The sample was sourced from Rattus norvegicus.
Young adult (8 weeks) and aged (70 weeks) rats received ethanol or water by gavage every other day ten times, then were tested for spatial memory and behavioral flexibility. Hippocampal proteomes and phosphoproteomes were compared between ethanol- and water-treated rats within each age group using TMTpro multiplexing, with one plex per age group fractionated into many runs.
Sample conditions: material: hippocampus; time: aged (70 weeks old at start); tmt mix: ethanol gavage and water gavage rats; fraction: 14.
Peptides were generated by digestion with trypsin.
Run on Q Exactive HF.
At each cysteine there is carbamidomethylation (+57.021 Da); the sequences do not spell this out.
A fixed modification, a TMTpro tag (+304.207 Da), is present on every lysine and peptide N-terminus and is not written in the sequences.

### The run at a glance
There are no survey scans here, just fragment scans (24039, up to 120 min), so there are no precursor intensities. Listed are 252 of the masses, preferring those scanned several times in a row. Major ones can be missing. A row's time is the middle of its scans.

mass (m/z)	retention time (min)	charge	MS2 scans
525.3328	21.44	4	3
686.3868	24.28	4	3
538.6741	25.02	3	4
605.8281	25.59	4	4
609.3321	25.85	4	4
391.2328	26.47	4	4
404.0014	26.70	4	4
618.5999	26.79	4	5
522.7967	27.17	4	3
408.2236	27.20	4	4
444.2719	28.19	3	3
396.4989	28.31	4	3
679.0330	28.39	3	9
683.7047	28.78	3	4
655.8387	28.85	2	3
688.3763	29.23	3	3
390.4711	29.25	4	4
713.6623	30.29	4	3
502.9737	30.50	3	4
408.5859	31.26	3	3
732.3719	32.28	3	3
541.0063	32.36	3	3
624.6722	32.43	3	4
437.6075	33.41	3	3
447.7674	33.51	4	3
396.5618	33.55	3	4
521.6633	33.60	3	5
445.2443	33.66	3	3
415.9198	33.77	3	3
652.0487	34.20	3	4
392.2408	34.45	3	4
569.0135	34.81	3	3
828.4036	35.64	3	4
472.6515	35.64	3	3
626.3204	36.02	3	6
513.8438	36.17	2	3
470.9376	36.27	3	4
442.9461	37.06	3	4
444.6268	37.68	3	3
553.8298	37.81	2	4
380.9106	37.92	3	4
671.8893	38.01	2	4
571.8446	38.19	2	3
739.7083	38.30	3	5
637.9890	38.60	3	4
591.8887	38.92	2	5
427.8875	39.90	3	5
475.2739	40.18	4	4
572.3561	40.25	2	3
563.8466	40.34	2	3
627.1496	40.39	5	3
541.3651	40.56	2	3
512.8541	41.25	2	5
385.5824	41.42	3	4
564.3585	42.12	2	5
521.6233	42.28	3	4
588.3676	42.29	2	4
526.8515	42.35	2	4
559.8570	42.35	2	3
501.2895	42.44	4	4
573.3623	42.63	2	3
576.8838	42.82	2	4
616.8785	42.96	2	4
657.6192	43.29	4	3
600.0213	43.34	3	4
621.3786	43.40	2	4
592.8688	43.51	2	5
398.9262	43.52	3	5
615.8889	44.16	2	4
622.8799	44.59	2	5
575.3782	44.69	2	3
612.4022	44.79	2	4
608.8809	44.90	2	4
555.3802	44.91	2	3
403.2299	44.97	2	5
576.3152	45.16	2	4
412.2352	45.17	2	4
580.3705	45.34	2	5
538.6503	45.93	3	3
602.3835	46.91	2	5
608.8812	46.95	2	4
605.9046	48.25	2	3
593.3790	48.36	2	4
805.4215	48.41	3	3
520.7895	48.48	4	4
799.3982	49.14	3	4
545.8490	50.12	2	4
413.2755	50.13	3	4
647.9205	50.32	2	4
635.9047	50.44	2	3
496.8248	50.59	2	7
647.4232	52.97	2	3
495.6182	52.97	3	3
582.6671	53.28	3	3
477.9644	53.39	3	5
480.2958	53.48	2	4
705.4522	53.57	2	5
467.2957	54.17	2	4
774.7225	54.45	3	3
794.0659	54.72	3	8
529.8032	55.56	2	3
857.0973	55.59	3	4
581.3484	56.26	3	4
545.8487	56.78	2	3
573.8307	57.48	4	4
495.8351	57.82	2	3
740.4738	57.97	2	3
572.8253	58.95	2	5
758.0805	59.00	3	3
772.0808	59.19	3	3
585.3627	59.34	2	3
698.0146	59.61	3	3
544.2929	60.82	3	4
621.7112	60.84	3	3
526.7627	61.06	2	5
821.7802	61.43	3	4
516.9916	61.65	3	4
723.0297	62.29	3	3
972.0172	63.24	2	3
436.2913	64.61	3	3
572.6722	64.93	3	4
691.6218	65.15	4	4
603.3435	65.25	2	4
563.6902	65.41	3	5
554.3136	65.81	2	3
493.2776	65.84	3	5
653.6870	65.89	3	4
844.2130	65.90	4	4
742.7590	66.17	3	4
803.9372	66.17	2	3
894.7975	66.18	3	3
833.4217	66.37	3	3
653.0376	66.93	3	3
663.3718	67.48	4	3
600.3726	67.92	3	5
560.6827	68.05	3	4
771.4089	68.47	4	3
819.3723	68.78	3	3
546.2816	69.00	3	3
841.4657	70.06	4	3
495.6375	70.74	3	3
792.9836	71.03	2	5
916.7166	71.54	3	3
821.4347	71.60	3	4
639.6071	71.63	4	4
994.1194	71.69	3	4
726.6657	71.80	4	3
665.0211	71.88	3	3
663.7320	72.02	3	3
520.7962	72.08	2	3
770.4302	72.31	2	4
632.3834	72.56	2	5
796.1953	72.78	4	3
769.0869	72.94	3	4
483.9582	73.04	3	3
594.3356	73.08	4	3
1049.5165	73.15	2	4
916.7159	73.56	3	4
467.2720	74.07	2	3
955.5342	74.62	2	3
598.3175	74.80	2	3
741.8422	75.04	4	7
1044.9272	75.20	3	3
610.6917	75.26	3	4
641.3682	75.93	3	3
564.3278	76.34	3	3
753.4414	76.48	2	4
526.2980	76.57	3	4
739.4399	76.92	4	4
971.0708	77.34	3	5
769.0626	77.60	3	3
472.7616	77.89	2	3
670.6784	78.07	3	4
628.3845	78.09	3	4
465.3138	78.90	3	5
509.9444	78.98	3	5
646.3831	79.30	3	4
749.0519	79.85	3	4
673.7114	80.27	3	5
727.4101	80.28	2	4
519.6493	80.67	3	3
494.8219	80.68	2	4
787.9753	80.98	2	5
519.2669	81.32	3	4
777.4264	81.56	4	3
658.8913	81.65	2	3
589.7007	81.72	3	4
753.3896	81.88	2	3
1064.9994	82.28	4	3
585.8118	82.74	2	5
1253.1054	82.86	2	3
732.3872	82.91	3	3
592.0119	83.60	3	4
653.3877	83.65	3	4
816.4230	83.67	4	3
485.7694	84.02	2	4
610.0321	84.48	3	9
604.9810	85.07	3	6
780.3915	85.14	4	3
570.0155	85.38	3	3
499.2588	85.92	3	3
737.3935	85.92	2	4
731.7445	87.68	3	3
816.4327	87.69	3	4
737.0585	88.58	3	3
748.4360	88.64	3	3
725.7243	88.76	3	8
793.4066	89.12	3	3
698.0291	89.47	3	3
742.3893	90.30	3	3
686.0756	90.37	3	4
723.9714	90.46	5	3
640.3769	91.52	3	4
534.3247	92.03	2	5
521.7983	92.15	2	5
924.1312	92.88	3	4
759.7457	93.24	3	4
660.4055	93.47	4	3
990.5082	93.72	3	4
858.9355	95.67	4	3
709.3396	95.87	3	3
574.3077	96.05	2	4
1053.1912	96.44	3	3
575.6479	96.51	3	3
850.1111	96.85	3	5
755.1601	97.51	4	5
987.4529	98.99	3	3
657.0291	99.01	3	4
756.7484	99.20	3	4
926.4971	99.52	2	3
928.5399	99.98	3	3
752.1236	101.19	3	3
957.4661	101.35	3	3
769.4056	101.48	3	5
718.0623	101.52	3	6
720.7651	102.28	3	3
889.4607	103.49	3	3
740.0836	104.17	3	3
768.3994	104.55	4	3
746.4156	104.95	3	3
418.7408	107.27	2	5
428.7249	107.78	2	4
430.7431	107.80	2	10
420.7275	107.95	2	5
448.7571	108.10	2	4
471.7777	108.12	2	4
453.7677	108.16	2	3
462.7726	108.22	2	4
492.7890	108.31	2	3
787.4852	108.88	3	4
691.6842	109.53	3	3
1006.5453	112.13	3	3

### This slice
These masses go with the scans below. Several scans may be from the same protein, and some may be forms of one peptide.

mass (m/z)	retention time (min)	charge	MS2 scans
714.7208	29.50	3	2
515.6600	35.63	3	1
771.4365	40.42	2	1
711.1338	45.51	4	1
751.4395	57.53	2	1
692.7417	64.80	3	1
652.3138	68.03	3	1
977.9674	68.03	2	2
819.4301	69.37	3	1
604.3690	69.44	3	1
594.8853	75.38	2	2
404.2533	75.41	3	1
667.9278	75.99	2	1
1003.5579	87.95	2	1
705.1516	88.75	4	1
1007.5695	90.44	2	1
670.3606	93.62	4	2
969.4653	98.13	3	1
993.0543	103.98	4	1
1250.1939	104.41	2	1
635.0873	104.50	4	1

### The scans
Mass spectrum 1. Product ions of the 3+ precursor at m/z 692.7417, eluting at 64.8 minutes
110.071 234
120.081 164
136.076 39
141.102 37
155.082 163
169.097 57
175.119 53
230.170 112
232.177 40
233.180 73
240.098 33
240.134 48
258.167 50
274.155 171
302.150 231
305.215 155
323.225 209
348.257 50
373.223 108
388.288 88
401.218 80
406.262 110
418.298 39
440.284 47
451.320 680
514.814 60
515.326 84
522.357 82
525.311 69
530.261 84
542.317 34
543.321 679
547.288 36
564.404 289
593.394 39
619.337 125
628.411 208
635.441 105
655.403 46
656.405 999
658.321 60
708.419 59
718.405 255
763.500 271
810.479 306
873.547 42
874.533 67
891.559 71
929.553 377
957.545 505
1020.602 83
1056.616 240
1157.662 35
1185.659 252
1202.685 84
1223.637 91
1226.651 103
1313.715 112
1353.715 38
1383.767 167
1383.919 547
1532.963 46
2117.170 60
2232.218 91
Explained peaks:
451.320 → y1 +K
564.404 → y2 +L
635.441 → y3 +A
763.500 → y5 +AG
891.559 → y6 +Q
1020.602 → y7 +E
406.262 → b1 +T
543.321 → b2 +H
656.405 → b3 +L
810.479 → b5 +PG
957.545 → b6 +F
1056.616 → b7 +V
1185.659 → b8 +E
1313.715 → b9 +Q
874.533 → y6-NH3
525.311 → b2-H2O
515.326 → a2
628.411 → a3
929.553 → a6
1157.662 → a8
155.082 → int(PG)
302.150 → int(PGF)
401.218 → int(PGFV)
530.261 → int(PGFVE)
658.321 → int(PGFVEQ)
110.071 → H immonium
120.081 → F immonium
305.215 → cleaved tag
Match: THLPGFVEQAGALK
Assignment confidence: very high, 99%
From: Peroxiredoxin-5, mitochondrial (Prdx5, Q9R063)
Likely interfering peptide: QADVPAAVTDAAATTPAAEDAAK (4+, m/z 691.62): y2 522.357, y3 593.394, b3 619.337, y4 708.419, b4 718.405

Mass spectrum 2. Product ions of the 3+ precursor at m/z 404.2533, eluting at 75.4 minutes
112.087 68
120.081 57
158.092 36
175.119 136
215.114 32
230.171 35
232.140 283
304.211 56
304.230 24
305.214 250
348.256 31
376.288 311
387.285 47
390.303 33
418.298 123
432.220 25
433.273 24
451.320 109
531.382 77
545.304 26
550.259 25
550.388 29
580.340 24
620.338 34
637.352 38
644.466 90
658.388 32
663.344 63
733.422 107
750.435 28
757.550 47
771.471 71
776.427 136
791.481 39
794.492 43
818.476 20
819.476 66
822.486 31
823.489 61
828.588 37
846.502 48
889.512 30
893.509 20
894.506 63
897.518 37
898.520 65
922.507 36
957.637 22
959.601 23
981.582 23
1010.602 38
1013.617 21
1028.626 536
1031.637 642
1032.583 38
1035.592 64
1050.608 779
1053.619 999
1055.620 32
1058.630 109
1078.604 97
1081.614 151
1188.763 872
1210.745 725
Explained peaks:
175.119 → y1 +R
232.140 → y2 +G
418.298 → b1 +I
531.382 → b2 +I
644.466 → b3 +L
757.550 → b4 +L
828.588 → b5 +A
158.092 → y1-NH3
215.114 → y2-NH3
550.259 → y5-NH3
663.344 → y6-NH3
776.427 → y7-NH3
390.303 → a1
1210.745 → precursor
112.087 → R-NH3 immonium
305.214 → cleaved tag
Match: IILLAEGR, carrying a sodium ion in place of a proton (+21.982 Da) at an undetermined site
Assignment confidence: low, 40%
From: Adenosylhomocysteinase (Ahcy, P10760), if the peptide is right

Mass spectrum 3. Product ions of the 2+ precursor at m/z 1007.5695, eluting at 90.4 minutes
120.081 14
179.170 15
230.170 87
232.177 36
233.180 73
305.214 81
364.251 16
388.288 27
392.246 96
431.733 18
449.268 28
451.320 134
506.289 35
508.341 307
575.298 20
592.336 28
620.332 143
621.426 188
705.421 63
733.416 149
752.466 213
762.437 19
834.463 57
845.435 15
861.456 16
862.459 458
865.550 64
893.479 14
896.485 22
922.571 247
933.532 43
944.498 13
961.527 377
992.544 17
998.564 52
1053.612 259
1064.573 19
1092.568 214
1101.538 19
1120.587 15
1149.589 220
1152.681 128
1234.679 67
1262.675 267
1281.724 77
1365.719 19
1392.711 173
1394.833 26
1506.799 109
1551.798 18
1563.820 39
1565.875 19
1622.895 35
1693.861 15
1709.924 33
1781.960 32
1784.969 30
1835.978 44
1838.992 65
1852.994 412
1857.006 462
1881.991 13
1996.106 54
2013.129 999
Explained peaks:
451.320 → y1 +K
508.341 → y2 +G
621.426 → y3 +L
752.466 → y4 +M
865.550 → y5 +L
922.571 → y6 +G
1053.612 → y7 +M
1152.681 → y8 +V
1281.724 → y9 +E
1565.875 → y12 +GNL
1622.895 → y13 +G
392.246 → b1 +S
449.268 → b2 +G
506.289 → b3 +G
620.332 → b4 +N
733.416 → b5 +L
862.459 → b6 +E
961.527 → b7 +V
1092.568 → b8 +M
1149.589 → b9 +G
1262.675 → b10 +L
1506.799 → b12 +ML
1563.820 → b13 +G
845.435 → b6-NH3
944.498 → b7-NH3
364.251 → a1
592.336 → a4
705.421 → a5
834.463 → a6
933.532 → a7
1064.573 → a8
1234.679 → a10
998.564 → precursor-H2O(2+)
305.214 → cleaved tag
Match: SGGNLEVMGLMLGK
Assignment confidence: very high, 99%
From: COP9 signalosome complex subunit 5 (Cops5, F7EUU4)

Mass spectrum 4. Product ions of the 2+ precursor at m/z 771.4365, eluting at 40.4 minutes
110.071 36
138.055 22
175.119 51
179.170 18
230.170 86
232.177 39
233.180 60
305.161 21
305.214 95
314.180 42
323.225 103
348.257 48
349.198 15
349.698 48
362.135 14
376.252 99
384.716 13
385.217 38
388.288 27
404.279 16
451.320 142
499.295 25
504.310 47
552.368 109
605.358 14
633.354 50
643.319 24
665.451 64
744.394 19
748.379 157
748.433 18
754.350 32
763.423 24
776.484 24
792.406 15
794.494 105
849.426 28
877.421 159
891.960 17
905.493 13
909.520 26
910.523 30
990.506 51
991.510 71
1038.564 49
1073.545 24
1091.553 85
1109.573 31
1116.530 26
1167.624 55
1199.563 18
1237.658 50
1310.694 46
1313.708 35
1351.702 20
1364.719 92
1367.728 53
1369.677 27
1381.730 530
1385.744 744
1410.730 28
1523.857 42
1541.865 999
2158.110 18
Explained peaks:
451.320 → y1 +K
552.368 → y2 +T
665.451 → y3 +L
794.494 → y4 +E
909.520 → y5 +D
1038.564 → y6 +E
376.252 → b1 +A
504.310 → b2 +Q
633.354 → b3 +E
748.379 → b4 +D
877.421 → b5 +E
990.506 → b6 +L
1091.553 → b7 +T
776.484 → y4-H2O
1073.545 → b7-H2O
348.257 → a1
605.358 → a3
849.426 → a5
1541.865 → precursor
305.214 → cleaved tag
910.523 → y5 M+1
Match: AQEDELTK
Assignment confidence: very high, 99%
From: Formin 1 (Fmn1, D4A4Y9)

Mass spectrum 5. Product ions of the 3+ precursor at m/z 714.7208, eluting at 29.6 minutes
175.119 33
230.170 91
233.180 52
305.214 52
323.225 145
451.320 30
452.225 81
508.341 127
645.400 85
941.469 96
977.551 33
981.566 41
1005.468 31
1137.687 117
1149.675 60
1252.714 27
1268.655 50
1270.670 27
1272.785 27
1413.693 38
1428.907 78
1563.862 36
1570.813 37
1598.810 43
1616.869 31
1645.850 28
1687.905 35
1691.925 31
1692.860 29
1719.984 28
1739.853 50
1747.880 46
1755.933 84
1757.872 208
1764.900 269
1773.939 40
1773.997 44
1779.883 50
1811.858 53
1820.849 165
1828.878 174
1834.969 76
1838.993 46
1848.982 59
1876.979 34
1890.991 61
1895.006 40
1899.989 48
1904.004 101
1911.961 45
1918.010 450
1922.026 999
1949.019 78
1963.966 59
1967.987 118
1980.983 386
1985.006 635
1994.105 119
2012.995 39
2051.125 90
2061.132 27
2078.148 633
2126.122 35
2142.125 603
Explained peaks: no assignments
Match: unknown

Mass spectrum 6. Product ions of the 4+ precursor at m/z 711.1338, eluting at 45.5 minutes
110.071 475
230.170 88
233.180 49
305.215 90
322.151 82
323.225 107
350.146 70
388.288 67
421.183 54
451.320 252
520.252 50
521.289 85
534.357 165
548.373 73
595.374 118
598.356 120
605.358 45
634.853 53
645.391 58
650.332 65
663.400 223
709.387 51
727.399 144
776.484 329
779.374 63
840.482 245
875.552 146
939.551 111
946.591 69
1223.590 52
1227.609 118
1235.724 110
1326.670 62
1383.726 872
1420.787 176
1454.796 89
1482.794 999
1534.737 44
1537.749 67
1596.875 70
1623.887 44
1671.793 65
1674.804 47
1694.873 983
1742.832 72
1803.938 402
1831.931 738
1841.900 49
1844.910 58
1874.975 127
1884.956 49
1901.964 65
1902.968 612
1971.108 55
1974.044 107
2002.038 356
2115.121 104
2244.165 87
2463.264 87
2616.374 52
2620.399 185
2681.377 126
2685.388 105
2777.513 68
Explained peaks:
451.320 → y1 +K
598.356 → y2 +M(+15.99)
727.399 → y3 +E
840.482 → y4 +L
939.551 → y5 +V
521.289 → b2 +TD
650.332 → b3 +E
779.374 → b4 +E
634.853 → b6(2+) +GK
1383.726 → b7 +D
1482.794 → b8 +V
1694.873 → b10 +PD
1831.931 → b11 +H
1902.968 → b12 +A
2002.038 → b13 +V
2115.121 → b14 +L
2244.165 → b15 +E
534.357 → y2-CH4SO
663.400 → y3-CH4SO
709.387 → y3-H2O
776.484 → y4-CH4SO
875.552 → y5-CH4SO
946.591 → y6-CH4SO
1884.956 → b12-H2O
1454.796 → a8
1803.938 → a11
1874.975 → a12
1974.044 → a13
350.146 → int(PDH)
421.183 → int(PDHA)
520.252 → int(PDHAV)
605.358 → int(GKD)
110.071 → H immonium
305.215 → cleaved tag
Match: TDEEGKDVPDHAVLEM(+15.99)K
Assignment confidence: very high, 99%
From: Heterogeneous nuclear ribonucleoprotein U-like 1 (Hnrnpul1, D4A962)

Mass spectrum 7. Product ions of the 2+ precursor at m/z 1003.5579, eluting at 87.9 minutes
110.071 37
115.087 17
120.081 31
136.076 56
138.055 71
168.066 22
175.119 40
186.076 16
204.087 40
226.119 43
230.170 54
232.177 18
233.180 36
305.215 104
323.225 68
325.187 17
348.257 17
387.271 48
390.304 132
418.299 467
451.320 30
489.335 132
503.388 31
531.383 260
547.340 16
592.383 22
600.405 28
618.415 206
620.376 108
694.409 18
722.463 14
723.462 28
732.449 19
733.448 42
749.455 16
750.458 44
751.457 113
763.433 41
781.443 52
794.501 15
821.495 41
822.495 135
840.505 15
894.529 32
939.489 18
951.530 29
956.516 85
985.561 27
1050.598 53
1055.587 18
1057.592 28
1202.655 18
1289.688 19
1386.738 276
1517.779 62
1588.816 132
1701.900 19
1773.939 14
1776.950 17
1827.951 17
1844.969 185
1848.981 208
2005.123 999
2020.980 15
Explained peaks:
175.119 → y1 +R
387.271 → y3 +VL
956.516 → y8
1055.587 → y9 +V
1202.655 → y10 +F
1289.688 → y11 +S
1386.738 → y12 +P
1517.779 → y13 +M
1588.816 → y14 +A
418.299 → b1 +I
489.335 → b2 +A
620.376 → b3 +M
951.530 → b6 +PSF
1050.598 → b7 +V
939.489 → y8-NH3
390.304 → a1
592.383 → a3
120.081 → F immonium
305.215 → cleaved tag
Match: IAMPSFVPTQQDVLR
Assignment confidence: very high, 99%
From: a variant or close relative of Guanine nucleotide-binding protein G(q) subunit alpha (Gnaq, P82471)

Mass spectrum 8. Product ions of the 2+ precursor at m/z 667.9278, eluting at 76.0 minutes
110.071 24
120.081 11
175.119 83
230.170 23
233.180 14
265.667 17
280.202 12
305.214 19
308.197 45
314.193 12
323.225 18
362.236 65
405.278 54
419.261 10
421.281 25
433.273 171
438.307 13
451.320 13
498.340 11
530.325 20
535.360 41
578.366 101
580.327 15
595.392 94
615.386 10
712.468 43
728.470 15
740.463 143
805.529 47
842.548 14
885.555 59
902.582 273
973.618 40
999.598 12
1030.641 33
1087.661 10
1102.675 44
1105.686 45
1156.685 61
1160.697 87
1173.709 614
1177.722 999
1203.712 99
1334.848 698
Explained peaks:
175.119 → y1 +R
498.340 → y4 +PIL
595.392 → y5 +P
805.529 → y7 +PL
902.582 → y8 +P
973.618 → y9 +A
362.236 → b1 +G
433.273 → b2 +A
530.325 → b3 +P
740.463 → b5 +PL
578.366 → y5-NH3
885.555 → y8-NH3
405.278 → a2
712.468 → a5
1334.848 → precursor
308.197 → int(PPL)
421.281 → int(LPPI)
615.386 → int(PPLPPI)
305.214 → cleaved tag
Match: GAPPLPPILR
Assignment confidence: very high, 99%
From: WAS/WASL interacting protein family, member 2 (Wipf2, D3ZUD3)

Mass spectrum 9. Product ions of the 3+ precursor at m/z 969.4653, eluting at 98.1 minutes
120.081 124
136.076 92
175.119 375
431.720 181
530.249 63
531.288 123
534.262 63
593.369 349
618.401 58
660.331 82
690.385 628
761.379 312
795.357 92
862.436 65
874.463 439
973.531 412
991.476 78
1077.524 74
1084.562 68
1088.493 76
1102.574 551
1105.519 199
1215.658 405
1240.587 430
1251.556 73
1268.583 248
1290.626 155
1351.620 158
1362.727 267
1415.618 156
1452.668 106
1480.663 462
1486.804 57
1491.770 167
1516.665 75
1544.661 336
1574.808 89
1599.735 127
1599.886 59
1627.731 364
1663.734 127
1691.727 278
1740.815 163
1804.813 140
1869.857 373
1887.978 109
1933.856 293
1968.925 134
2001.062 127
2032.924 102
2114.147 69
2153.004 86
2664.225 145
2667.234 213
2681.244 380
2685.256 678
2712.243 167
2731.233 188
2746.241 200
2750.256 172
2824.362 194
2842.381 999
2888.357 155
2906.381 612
Explained peaks:
175.119 → y1 +R
531.288 → y4 +QLD
660.331 → y5 +E
761.379 → y6 +T
874.463 → y7 +L
973.531 → y8 +V
1102.574 → y9 +E
1215.658 → y10 +L
1362.727 → y11 +F
1491.770 → y12 +E
690.385 → b3 +NRN(+0.98)
862.436 → b5 +GD
431.720 → b5(2+)
991.476 → b6 +E
1105.519 → b7 +N
1268.583 → b8 +Y
1415.618 → b9 +M(+15.99)
1544.661 → b10 +E
1691.727 → b11 +F
1804.813 → b12 +L
1933.856 → b13 +E
2032.924 → b14 +V
1084.562 → y9-H2O
1574.808 → y13-CH4SO
2153.004 → y18-CH4SO
1088.493 → b7-NH3
1251.556 → b8-NH3
1351.620 → b9-CH4SO
1480.663 → b10-CH4SO
1627.731 → b11-CH4SO
1740.815 → b12-CH4SO
1869.857 → b13-CH4SO
1968.925 → b14-CH4SO
1077.524 → a7
1240.587 → a8
1516.665 → a10
1663.734 → a11
2906.381 → precursor
120.081 → F immonium
136.076 → Y immonium
Match: NRN(+0.98)GDENYM(+15.99)EFLEVLTEQLDR
Assignment confidence: high, 95%
From: Solute carrier family 12 member 5 (Slc12a5, Q63633)

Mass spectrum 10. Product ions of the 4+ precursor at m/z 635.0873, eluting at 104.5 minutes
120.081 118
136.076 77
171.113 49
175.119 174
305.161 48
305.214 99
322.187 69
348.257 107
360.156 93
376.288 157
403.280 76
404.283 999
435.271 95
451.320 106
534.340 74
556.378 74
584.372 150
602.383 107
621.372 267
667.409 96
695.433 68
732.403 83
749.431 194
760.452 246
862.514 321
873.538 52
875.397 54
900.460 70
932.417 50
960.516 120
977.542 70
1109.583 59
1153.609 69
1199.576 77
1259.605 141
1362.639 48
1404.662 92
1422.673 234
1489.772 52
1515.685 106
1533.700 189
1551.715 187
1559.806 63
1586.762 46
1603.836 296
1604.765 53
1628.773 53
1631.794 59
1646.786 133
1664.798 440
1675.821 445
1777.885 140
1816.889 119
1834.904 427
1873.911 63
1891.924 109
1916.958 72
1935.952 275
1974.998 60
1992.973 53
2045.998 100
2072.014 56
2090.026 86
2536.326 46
Explained peaks:
175.119 → y1 +R
322.187 → y2 +F
435.271 → y3 +I
534.340 → y4 +V
621.372 → y5 +S
749.431 → y6 +Q
862.514 → y7 +L
977.542 → y8 +D
1551.715 → y12
1664.798 → y13 +I
1777.885 → y14 +I
1834.904 → y15 +G
1935.952 → y16 +T
404.283 → b1 +V
602.383 → b3 +PT
760.452 → b5 +TG
873.538 → b6 +I
1153.609 → b8 +IE(+37.95)
1675.821 → b12
1916.958 → b14 +LQ
305.161 → y2-NH3
732.403 → y6-NH3
960.516 → y8-NH3
1533.700 → y12-H2O
1646.786 → y13-H2O
1816.889 → y15-H2O
584.372 → b3-H2O
376.288 → a1
171.113 → int(GI)
360.156 → int(PFD)
120.081 → F immonium
136.076 → Y immonium
305.214 → cleaved tag
Match: VPTTGIIEYPFDLQSVIFR, carrying a calcium ion in place of two protons (+37.947 Da) at an undetermined site
Assignment confidence: high, 90%
From: Guanine nucleotide-binding protein G(q) subunit alpha (Gnaq, P82471)

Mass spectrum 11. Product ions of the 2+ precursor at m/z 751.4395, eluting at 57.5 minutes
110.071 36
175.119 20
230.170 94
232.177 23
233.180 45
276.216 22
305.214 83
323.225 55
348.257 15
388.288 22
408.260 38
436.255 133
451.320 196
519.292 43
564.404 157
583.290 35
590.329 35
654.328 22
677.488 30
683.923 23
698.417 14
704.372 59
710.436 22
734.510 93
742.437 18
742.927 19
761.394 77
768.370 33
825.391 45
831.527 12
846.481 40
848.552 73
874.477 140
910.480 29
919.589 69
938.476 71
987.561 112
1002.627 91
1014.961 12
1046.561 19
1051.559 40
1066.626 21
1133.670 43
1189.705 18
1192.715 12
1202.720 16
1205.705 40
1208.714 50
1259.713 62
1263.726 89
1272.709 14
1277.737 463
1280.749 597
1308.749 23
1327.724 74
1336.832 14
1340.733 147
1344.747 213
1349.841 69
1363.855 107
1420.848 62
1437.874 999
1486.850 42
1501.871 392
Explained peaks:
451.320 → y1 +K
564.404 → y2 +L
677.488 → y3 +I
734.510 → y4 +G
848.552 → y5 +N
919.589 → y6 +A
1066.626 → y7 +M(+15.99)
436.255 → b1 +M
583.290 → b2 +M(+15.99)
654.328 → b3 +A
768.370 → b4 +N
825.391 → b5 +G
938.476 → b6 +I
1051.559 → b7 +L
831.527 → y5-NH3
1002.627 → y7-CH4SO
519.292 → b2-CH4SO
590.329 → b3-CH4SO
704.372 → b4-CH4SO
761.394 → b5-CH4SO
874.477 → b6-CH4SO
987.561 → b7-CH4SO
408.260 → a1
910.480 → a6
742.437 → precursor-H2O(2+)
742.927 → precursor-NH3(2+)
1501.871 → precursor
305.214 → cleaved tag
Match: MM(+15.99)ANGILK
Assignment confidence: very high, 99%
From: Adenosylhomocysteinase (Ahcy, P10760)

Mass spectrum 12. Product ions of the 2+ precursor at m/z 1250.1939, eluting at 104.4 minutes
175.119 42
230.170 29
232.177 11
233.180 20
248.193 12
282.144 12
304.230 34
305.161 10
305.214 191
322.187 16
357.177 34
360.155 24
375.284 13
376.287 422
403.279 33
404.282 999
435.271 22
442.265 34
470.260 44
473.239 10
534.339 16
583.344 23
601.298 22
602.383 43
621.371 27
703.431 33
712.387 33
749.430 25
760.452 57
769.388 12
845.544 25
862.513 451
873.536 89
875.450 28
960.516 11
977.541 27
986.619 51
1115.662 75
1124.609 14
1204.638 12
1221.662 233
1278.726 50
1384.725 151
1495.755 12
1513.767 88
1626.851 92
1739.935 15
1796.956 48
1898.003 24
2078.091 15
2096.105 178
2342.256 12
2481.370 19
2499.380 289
Compared with scan 10, this peptide measures about 37.95 Da lighter. The peaks in common include scan 10's y1, y2, y3, y4, y5, y6, y7 and y8. Shifted by that mass: that scan's b8 to 1115.662, y12 to 1513.767, y13 to 1626.851, y14 to 1739.935, y15 to 1796.956.
Explained peaks:
175.119 → y1 +R
322.187 → y2 +F
435.271 → y3 +I
534.339 → y4 +V
621.371 → y5 +S
749.430 → y6 +Q
862.513 → y7 +L
977.541 → y8 +D
1124.609 → y9 +F
1221.662 → y10 +P
1384.725 → y11 +Y
1513.767 → y12 +E
1626.851 → y13 +I
1739.935 → y14 +I
1796.956 → y15 +G
1898.003 → y16 +T
2096.105 → y18 +PT
404.282 → b1 +V
602.383 → b3 +PT
703.431 → b4 +T
760.452 → b5 +G
873.536 → b6 +I
986.619 → b7 +I
1115.662 → b8 +E
1278.726 → b9 +Y
305.161 → y2-NH3
960.516 → y8-NH3
1204.638 → y10-NH3
1495.755 → y12-H2O
2078.091 → y18-H2O
376.287 → a1
845.544 → a6
2499.380 → precursor
357.177 → int(DLQ)
360.155 → int(PFD)
470.260 → int(PTTGI)
473.239 → int(PFDL)
583.344 → int(PTTGII)
601.298 → int(PFDLQ)
305.214 → cleaved tag
Match: VPTTGIIEYPFDLQSVIFR
Assignment confidence: very high, 99%
From: Guanine nucleotide-binding protein G(q) subunit alpha (Gnaq, P82471)

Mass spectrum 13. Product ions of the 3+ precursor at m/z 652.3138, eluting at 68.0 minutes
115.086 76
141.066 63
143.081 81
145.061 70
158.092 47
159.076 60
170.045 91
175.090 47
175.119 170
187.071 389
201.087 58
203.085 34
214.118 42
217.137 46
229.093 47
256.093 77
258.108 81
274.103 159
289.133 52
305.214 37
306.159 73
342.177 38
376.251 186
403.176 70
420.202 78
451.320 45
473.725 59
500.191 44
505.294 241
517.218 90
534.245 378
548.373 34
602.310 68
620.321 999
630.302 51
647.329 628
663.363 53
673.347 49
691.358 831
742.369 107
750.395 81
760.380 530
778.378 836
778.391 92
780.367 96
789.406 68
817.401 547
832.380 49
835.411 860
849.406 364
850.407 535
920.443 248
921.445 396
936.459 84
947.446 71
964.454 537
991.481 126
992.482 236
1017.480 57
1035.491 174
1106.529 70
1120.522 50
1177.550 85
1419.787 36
Explained peaks:
175.119 → y1 +R
306.159 → y2 +M
420.202 → y3 +N
534.245 → y4 +N
647.329 → y5 +L
849.406 → y7 +AM
920.443 → y8 +A
991.481 → y9 +A
1120.522 → y10 +E
376.251 → b1 +A
505.294 → b2 +E
620.321 → b3 +D
691.358 → b4 +A
778.391 → b5 +S
835.411 → b6 +G
964.454 → b7 +E
1035.491 → b8 +A
1106.529 → b9 +A
158.092 → y1-NH3
289.133 → y2-NH3
403.176 → y3-NH3
517.218 → y4-NH3
630.302 → y5-NH3
832.380 → y7-NH3
602.310 → b3-H2O
673.347 → b4-H2O
760.380 → b5-H2O
817.401 → b6-H2O
1017.480 → b8-H2O
663.363 → a4
750.395 → a5
936.459 → a7
115.086 → int(AA-CO)
141.066 → int(AS-H2O)
143.081 → int(AA)
145.061 → int(SG)
159.076 → int(AS)
175.090 → int(AM-CO)
187.071 → int(DA)
201.087 → int(EA)
203.085 → int(AM)
214.118 → int(AAA)
229.093 → int(NN)
256.093 → int(DAS-H2O)
258.108 → int(GEA)
274.103 → int(DAS)
342.177 → int(LNN)
305.214 → cleaved tag
Match: AEDASGEAAAMLNNMR
Assignment confidence: very high, 99%
From: Solute carrier family 12 member 5 (Slc12a5, Q63633)

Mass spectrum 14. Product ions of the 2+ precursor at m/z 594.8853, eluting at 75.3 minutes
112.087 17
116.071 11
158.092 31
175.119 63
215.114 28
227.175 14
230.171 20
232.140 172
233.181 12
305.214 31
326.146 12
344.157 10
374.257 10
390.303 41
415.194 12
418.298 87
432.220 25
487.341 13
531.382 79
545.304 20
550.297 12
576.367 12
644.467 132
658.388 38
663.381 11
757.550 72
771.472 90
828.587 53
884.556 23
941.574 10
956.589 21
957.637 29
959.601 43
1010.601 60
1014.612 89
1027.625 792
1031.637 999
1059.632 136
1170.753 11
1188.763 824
Explained peaks:
175.119 → y1 +R
232.140 → y2 +G
432.220 → y4 +AE
545.304 → y5 +L
658.388 → y6 +L
771.472 → y7 +I
418.298 → b1 +I
531.382 → b2 +I
644.467 → b3 +L
757.550 → b4 +L
828.587 → b5 +A
957.637 → b6 +E
158.092 → y1-NH3
215.114 → y2-NH3
344.157 → y3-NH3
415.194 → y4-NH3
390.303 → a1
1188.763 → precursor
112.087 → R-NH3 immonium
305.214 → cleaved tag
Match: IILLAEGR
Assignment confidence: very high, 99%
From: Adenosylhomocysteinase (Ahcy, P10760)

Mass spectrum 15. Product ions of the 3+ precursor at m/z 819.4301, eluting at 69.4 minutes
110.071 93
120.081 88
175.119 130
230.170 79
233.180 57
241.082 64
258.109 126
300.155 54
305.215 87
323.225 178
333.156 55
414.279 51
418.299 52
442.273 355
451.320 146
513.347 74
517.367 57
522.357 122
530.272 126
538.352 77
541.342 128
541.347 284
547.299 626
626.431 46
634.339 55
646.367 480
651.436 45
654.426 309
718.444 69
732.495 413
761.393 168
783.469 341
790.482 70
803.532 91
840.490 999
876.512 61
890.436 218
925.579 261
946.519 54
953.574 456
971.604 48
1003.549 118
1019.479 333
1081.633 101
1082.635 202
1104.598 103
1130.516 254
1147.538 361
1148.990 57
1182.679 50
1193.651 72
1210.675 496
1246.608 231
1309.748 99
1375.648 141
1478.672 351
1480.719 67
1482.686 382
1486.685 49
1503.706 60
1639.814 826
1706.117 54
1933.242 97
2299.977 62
Explained peaks:
175.119 → y1 +R
547.299 → y4 +PFQ
646.367 → y5 +V
761.393 → y6 +D
890.436 → y7 +E
1019.479 → y8 +E
1147.538 → y9 +Q
1246.608 → y10 +V
1375.648 → y11 +E
1503.706 → y12 +Q
442.273 → b1 +H
541.342 → b2 +V
654.426 → b3 +L
783.469 → b4 +E
840.490 → b5 +G
953.574 → b6 +L
1081.633 → b7 +Q
1210.675 → b8 +E
1309.748 → b9 +V
530.272 → y4-NH3
1130.516 → y9-NH3
1486.685 → y12-NH3
1193.651 → b8-NH3
414.279 → a1
513.347 → a2
626.431 → a3
925.579 → a6
1182.679 → a8
258.109 → int(QE)
300.155 → int(LEG)
110.071 → H immonium
120.081 → F immonium
305.215 → cleaved tag
Match: HVLEGLQEVQEEDVPFQR
Assignment confidence: very high, 99%
From: NFX1-type zinc finger-containing protein 1 (Znfx1, Q7TP99)

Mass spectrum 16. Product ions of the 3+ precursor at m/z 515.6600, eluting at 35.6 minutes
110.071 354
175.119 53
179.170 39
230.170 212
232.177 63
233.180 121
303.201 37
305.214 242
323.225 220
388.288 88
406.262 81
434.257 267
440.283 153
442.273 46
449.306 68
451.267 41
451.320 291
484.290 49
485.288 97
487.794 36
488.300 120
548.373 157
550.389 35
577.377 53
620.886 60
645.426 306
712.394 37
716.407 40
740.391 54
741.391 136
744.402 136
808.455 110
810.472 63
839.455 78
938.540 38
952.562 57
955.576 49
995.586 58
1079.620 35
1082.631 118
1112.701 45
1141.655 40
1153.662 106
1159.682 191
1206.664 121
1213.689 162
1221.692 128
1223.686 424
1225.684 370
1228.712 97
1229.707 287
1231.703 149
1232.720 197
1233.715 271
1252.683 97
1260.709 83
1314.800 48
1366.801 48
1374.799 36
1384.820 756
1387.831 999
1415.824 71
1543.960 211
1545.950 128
Explained peaks: no assignments
Match: not identified

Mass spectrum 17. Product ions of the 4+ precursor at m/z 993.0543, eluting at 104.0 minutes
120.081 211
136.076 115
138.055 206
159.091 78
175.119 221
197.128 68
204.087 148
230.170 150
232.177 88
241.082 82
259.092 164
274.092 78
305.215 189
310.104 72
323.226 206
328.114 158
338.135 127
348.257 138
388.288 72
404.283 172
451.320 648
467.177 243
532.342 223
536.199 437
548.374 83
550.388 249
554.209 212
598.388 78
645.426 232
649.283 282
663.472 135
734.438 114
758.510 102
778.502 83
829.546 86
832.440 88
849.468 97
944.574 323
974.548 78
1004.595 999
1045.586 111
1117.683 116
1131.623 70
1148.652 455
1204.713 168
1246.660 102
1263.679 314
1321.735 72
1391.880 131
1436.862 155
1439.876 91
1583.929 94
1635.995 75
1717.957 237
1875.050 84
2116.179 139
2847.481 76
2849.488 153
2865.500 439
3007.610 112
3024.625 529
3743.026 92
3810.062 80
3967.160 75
Explained peaks:
175.119 → y1 +R
849.468 → y7
1148.652 → y10 +SLV
1263.679 → y11 +D
1717.957 → y15
404.283 → b1 +V
532.342 → b2 +Q
645.426 → b3 +L
758.510 → b4 +L
829.546 → b5 +A
944.574 → b6 +D
832.440 → y7-NH3
1131.623 → y10-NH3
1246.660 → y11-NH3
3007.610 → y25-H2O
120.081 → F immonium
305.215 → cleaved tag
Match: VQLLADPTGAFGKETDLLLDDSLVSLFGNRR
Assignment confidence: high, 90%
From: Peroxiredoxin-5, mitochondrial (Prdx5, Q9R063)

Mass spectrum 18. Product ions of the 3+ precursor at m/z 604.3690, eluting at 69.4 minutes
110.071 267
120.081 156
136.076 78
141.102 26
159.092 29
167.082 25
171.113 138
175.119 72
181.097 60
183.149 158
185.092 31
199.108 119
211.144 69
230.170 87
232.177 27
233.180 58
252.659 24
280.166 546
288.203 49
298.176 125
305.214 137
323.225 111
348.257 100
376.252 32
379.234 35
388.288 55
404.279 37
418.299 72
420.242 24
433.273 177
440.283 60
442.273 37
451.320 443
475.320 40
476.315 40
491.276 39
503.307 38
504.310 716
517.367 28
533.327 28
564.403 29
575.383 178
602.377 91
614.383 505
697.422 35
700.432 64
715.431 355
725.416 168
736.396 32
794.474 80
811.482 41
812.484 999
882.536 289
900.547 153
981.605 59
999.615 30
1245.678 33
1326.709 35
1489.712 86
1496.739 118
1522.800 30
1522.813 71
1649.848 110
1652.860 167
Explained peaks:
451.320 → y1 +K
614.383 → y2 +Y
715.431 → y3 +T
812.484 → y4 +P
433.273 → b1 +Q
504.310 → b2 +A
700.432 → b4 +VP
900.547 → b6 +IS
999.615 → b7 +V
697.422 → y3-H2O
794.474 → y4-H2O
882.536 → b6-H2O
981.605 → b7-H2O
476.315 → a2
575.383 → a3
171.113 → int(AV)
181.097 → int(PT-H2O)
183.149 → int(PI-CO)
199.108 → int(PT)
211.144 → int(PI)
280.166 → int(PIS-H2O)
298.176 → int(PIS)
136.076 → Y immonium
305.214 → cleaved tag
Match: QAVPISVPTYK
Assignment confidence: very high, 99%
From: Sorting nexin-27 (Snx27, Q8K4V4)

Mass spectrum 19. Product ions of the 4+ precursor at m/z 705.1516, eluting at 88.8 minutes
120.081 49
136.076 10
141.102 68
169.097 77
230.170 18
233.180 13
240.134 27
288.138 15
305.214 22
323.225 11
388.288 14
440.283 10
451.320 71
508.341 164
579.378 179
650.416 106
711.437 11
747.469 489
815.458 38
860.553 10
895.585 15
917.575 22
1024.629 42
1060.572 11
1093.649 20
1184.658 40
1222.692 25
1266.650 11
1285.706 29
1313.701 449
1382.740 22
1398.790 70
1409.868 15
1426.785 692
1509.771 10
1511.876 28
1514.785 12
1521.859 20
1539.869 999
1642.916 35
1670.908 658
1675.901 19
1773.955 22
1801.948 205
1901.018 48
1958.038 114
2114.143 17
Explained peaks:
451.320 → y1 +K
508.341 → y2 +G
579.378 → y3 +A
650.416 → y4 +A
747.469 → y5 +P
860.553 → y6 +L
917.575 → y7 +G
895.585 → b3 +SKA
1024.629 → b4 +E
1184.658 → b5 +C
1313.701 → b6 +E
1426.785 → b7 +I
1539.869 → b8 +L
1670.908 → b9 +M
1801.948 → b10 +M
1901.018 → b11 +V
1958.038 → b12 +G
1521.859 → b8-H2O
1285.706 → a6
1398.790 → a7
1511.876 → a8
1642.916 → a9
1773.955 → a10
141.102 → int(PA-CO)
169.097 → int(PA)
240.134 → int(PAA)
288.138 → int(MVG)
305.214 → cleaved tag
Match: SKAECEILMMVGLPAAGK
Assignment confidence: very high, 99%
From: Heterogeneous nuclear ribonucleoprotein U-like 1 (Hnrnpul1, D4A962)

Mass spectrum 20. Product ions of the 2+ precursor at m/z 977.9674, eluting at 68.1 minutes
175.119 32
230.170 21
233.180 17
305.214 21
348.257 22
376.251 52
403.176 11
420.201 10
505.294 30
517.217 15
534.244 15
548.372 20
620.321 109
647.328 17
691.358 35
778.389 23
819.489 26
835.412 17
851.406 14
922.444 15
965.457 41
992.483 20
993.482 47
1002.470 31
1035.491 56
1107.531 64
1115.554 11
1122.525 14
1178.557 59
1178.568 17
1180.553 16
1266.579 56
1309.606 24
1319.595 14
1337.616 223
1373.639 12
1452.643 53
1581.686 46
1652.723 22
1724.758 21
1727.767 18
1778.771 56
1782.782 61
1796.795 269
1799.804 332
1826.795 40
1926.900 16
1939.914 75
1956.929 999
Same neutral mass as scan 13, at another charge and at about the same time. Shared peaks include that scan's b4, b5, b6, b8, y1, y3, y4 and y5.
Explained peaks:
175.119 → y1 +R
420.201 → y3 +NM
534.244 → y4 +N
647.328 → y5 +L
376.251 → b1 +A
505.294 → b2 +E
620.321 → b3 +D
691.358 → b4 +A
778.389 → b5 +S
835.412 → b6 +G
1035.491 → b8 +EA
403.176 → y3-NH3
517.217 → y4-NH3
348.257 → a1
305.214 → cleaved tag
Match: AEDASGEAAAMLNNMR
Assignment confidence: high, 90%
From: Solute carrier family 12 member 5 (Slc12a5, Q63633)

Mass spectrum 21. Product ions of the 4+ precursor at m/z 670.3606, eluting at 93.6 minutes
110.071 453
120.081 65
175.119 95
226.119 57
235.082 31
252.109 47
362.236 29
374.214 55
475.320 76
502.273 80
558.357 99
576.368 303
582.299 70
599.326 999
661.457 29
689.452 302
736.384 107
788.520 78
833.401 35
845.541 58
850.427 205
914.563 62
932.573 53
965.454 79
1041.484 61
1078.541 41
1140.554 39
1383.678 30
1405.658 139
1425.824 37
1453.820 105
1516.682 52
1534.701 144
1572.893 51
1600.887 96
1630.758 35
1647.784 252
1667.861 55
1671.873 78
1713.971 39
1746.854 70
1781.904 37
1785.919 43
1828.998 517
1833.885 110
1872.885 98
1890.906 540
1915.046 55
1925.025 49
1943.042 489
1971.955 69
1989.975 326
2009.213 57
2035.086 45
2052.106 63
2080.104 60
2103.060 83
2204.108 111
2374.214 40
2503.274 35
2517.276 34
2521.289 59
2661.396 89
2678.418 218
Explained peaks:
175.119 → y1 +R
374.214 → y3 +AQ
502.273 → y4 +Q
599.326 → y5 +P
736.384 → y6 +H
850.427 → y7 +N
965.454 → y8 +D
1078.541 → y9 +L
1383.678 → y12 +GTF
1534.701 → y13 +E(+21.98)
1647.784 → y14 +L
1746.854 → y15 +V
1833.885 → y16 +S
1890.906 → y17 +G
1989.975 → y18 +V
2103.060 → y19 +I
2204.108 → y20 +T
362.236 → b1 +G
475.320 → b2 +L
576.368 → b3 +T
689.452 → b4 +I
788.520 → b5 +V
845.541 → b6 +G
932.573 → b7 +S
1453.820 → b12
1600.887 → b13 +F
1713.971 → b14 +L
1828.998 → b15 +D
1943.042 → b16 +N
2080.104 → b17 +H
582.299 → y5-NH3
833.401 → y7-NH3
1516.682 → y13-H2O
1630.758 → y14-NH3
1872.885 → y17-H2O
1971.955 → y18-H2O
558.357 → b3-H2O
914.563 → b7-H2O
1925.025 → b16-H2O
661.457 → a4
1425.824 → a12
1572.893 → a13
1915.046 → a16
2052.106 → a17
2678.418 → precursor
226.119 → int(PQ)
252.109 → int(NH)
110.071 → H immonium
120.081 → F immonium
Match: GLTIVGSVLEGTFLDNHPQAQR with a sodium ion in place of a proton (+21.982 Da) (unlocalised)
Assignment confidence: high, 90%
From: Solute carrier family 12 member 5 (Slc12a5, Q63633)

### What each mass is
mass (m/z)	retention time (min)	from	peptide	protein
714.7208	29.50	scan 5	no label	-
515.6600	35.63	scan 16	no label	-
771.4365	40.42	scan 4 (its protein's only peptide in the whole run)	AQEDELTK	Fmn1 (rests on one peptide)
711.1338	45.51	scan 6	TDEEGKDVPDHAVLEM(+15.99)K	Hnrnpul1
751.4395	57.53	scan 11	MM(+15.99)ANGILK	Ahcy
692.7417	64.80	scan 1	THLPGFVEQAGALK	Prdx5
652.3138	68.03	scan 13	AEDASGEAAAMLNNMR	Slc12a5
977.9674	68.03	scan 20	AEDASGEAAAMLNNMR	Slc12a5
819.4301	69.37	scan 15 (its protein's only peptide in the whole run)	HVLEGLQEVQEEDVPFQR	Znfx1 (rests on one peptide)
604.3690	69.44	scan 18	QAVPISVPTYK	Snx27
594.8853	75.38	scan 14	IILLAEGR	Ahcy
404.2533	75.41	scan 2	IILLAEGR and a sodium ion in place of a proton (+21.982 Da), position not fixed by the fragments (only a guess)	Ahcy, if the peptide is right
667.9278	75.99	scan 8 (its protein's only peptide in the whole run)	GAPPLPPILR	Wipf2 (rests on one peptide)
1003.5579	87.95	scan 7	IAMPSFVPTQQDVLR	a variant or close relative of Gnaq
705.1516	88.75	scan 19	SKAECEILMMVGLPAAGK	Hnrnpul1
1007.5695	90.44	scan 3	SGGNLEVMGLMLGK	Cops5
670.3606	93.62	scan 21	GLTIVGSVLEGTFLDNHPQAQR with a sodium ion in place of a proton (+21.982 Da); the site is not settled	Slc12a5
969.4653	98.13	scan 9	NRN(+0.98)GDENYM(+15.99)EFLEVLTEQLDR	Slc12a5
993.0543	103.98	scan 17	VQLLADPTGAFGKETDLLLDDSLVSLFGNRR	Prdx5
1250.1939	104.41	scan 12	VPTTGIIEYPFDLQSVIFR	Gnaq
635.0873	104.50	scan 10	VPTTGIIEYPFDLQSVIFR + a calcium ion in place of two protons (+37.947 Da) (site open)	Gnaq

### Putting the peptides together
- Scans 1 and 17: 2 peptides of Peroxiredoxin-5, mitochondrial (Prdx5, Q9R063). These scans cover residues 102-115 and 146-176 of its 213 residues.
- Scans 6 and 19: 2 peptides of Heterogeneous nuclear ribonucleoprotein U-like 1 (Hnrnpul1, D4A962). These scans cover residues 419-436 and 548-564 of its 860 residues.
- Scans 7, 10 and 12: 2 peptides of Guanine nucleotide-binding protein G(q) subunit alpha (Gnaq, P82471) or of its close relatives.
- Scans 9, 13, 20 and 21: 3 peptides of Solute carrier family 12 member 5 (Slc12a5, Q63633). These scans cover residues 239-254, 726-747 and 1103-1123 of its 1139 residues.
- Scans 11 and 14: 2 peptides of Adenosylhomocysteinase (Ahcy, P10760). These scans cover residues 167-174 and 336-343 of its 432 residues. Scan 2 may belong here too.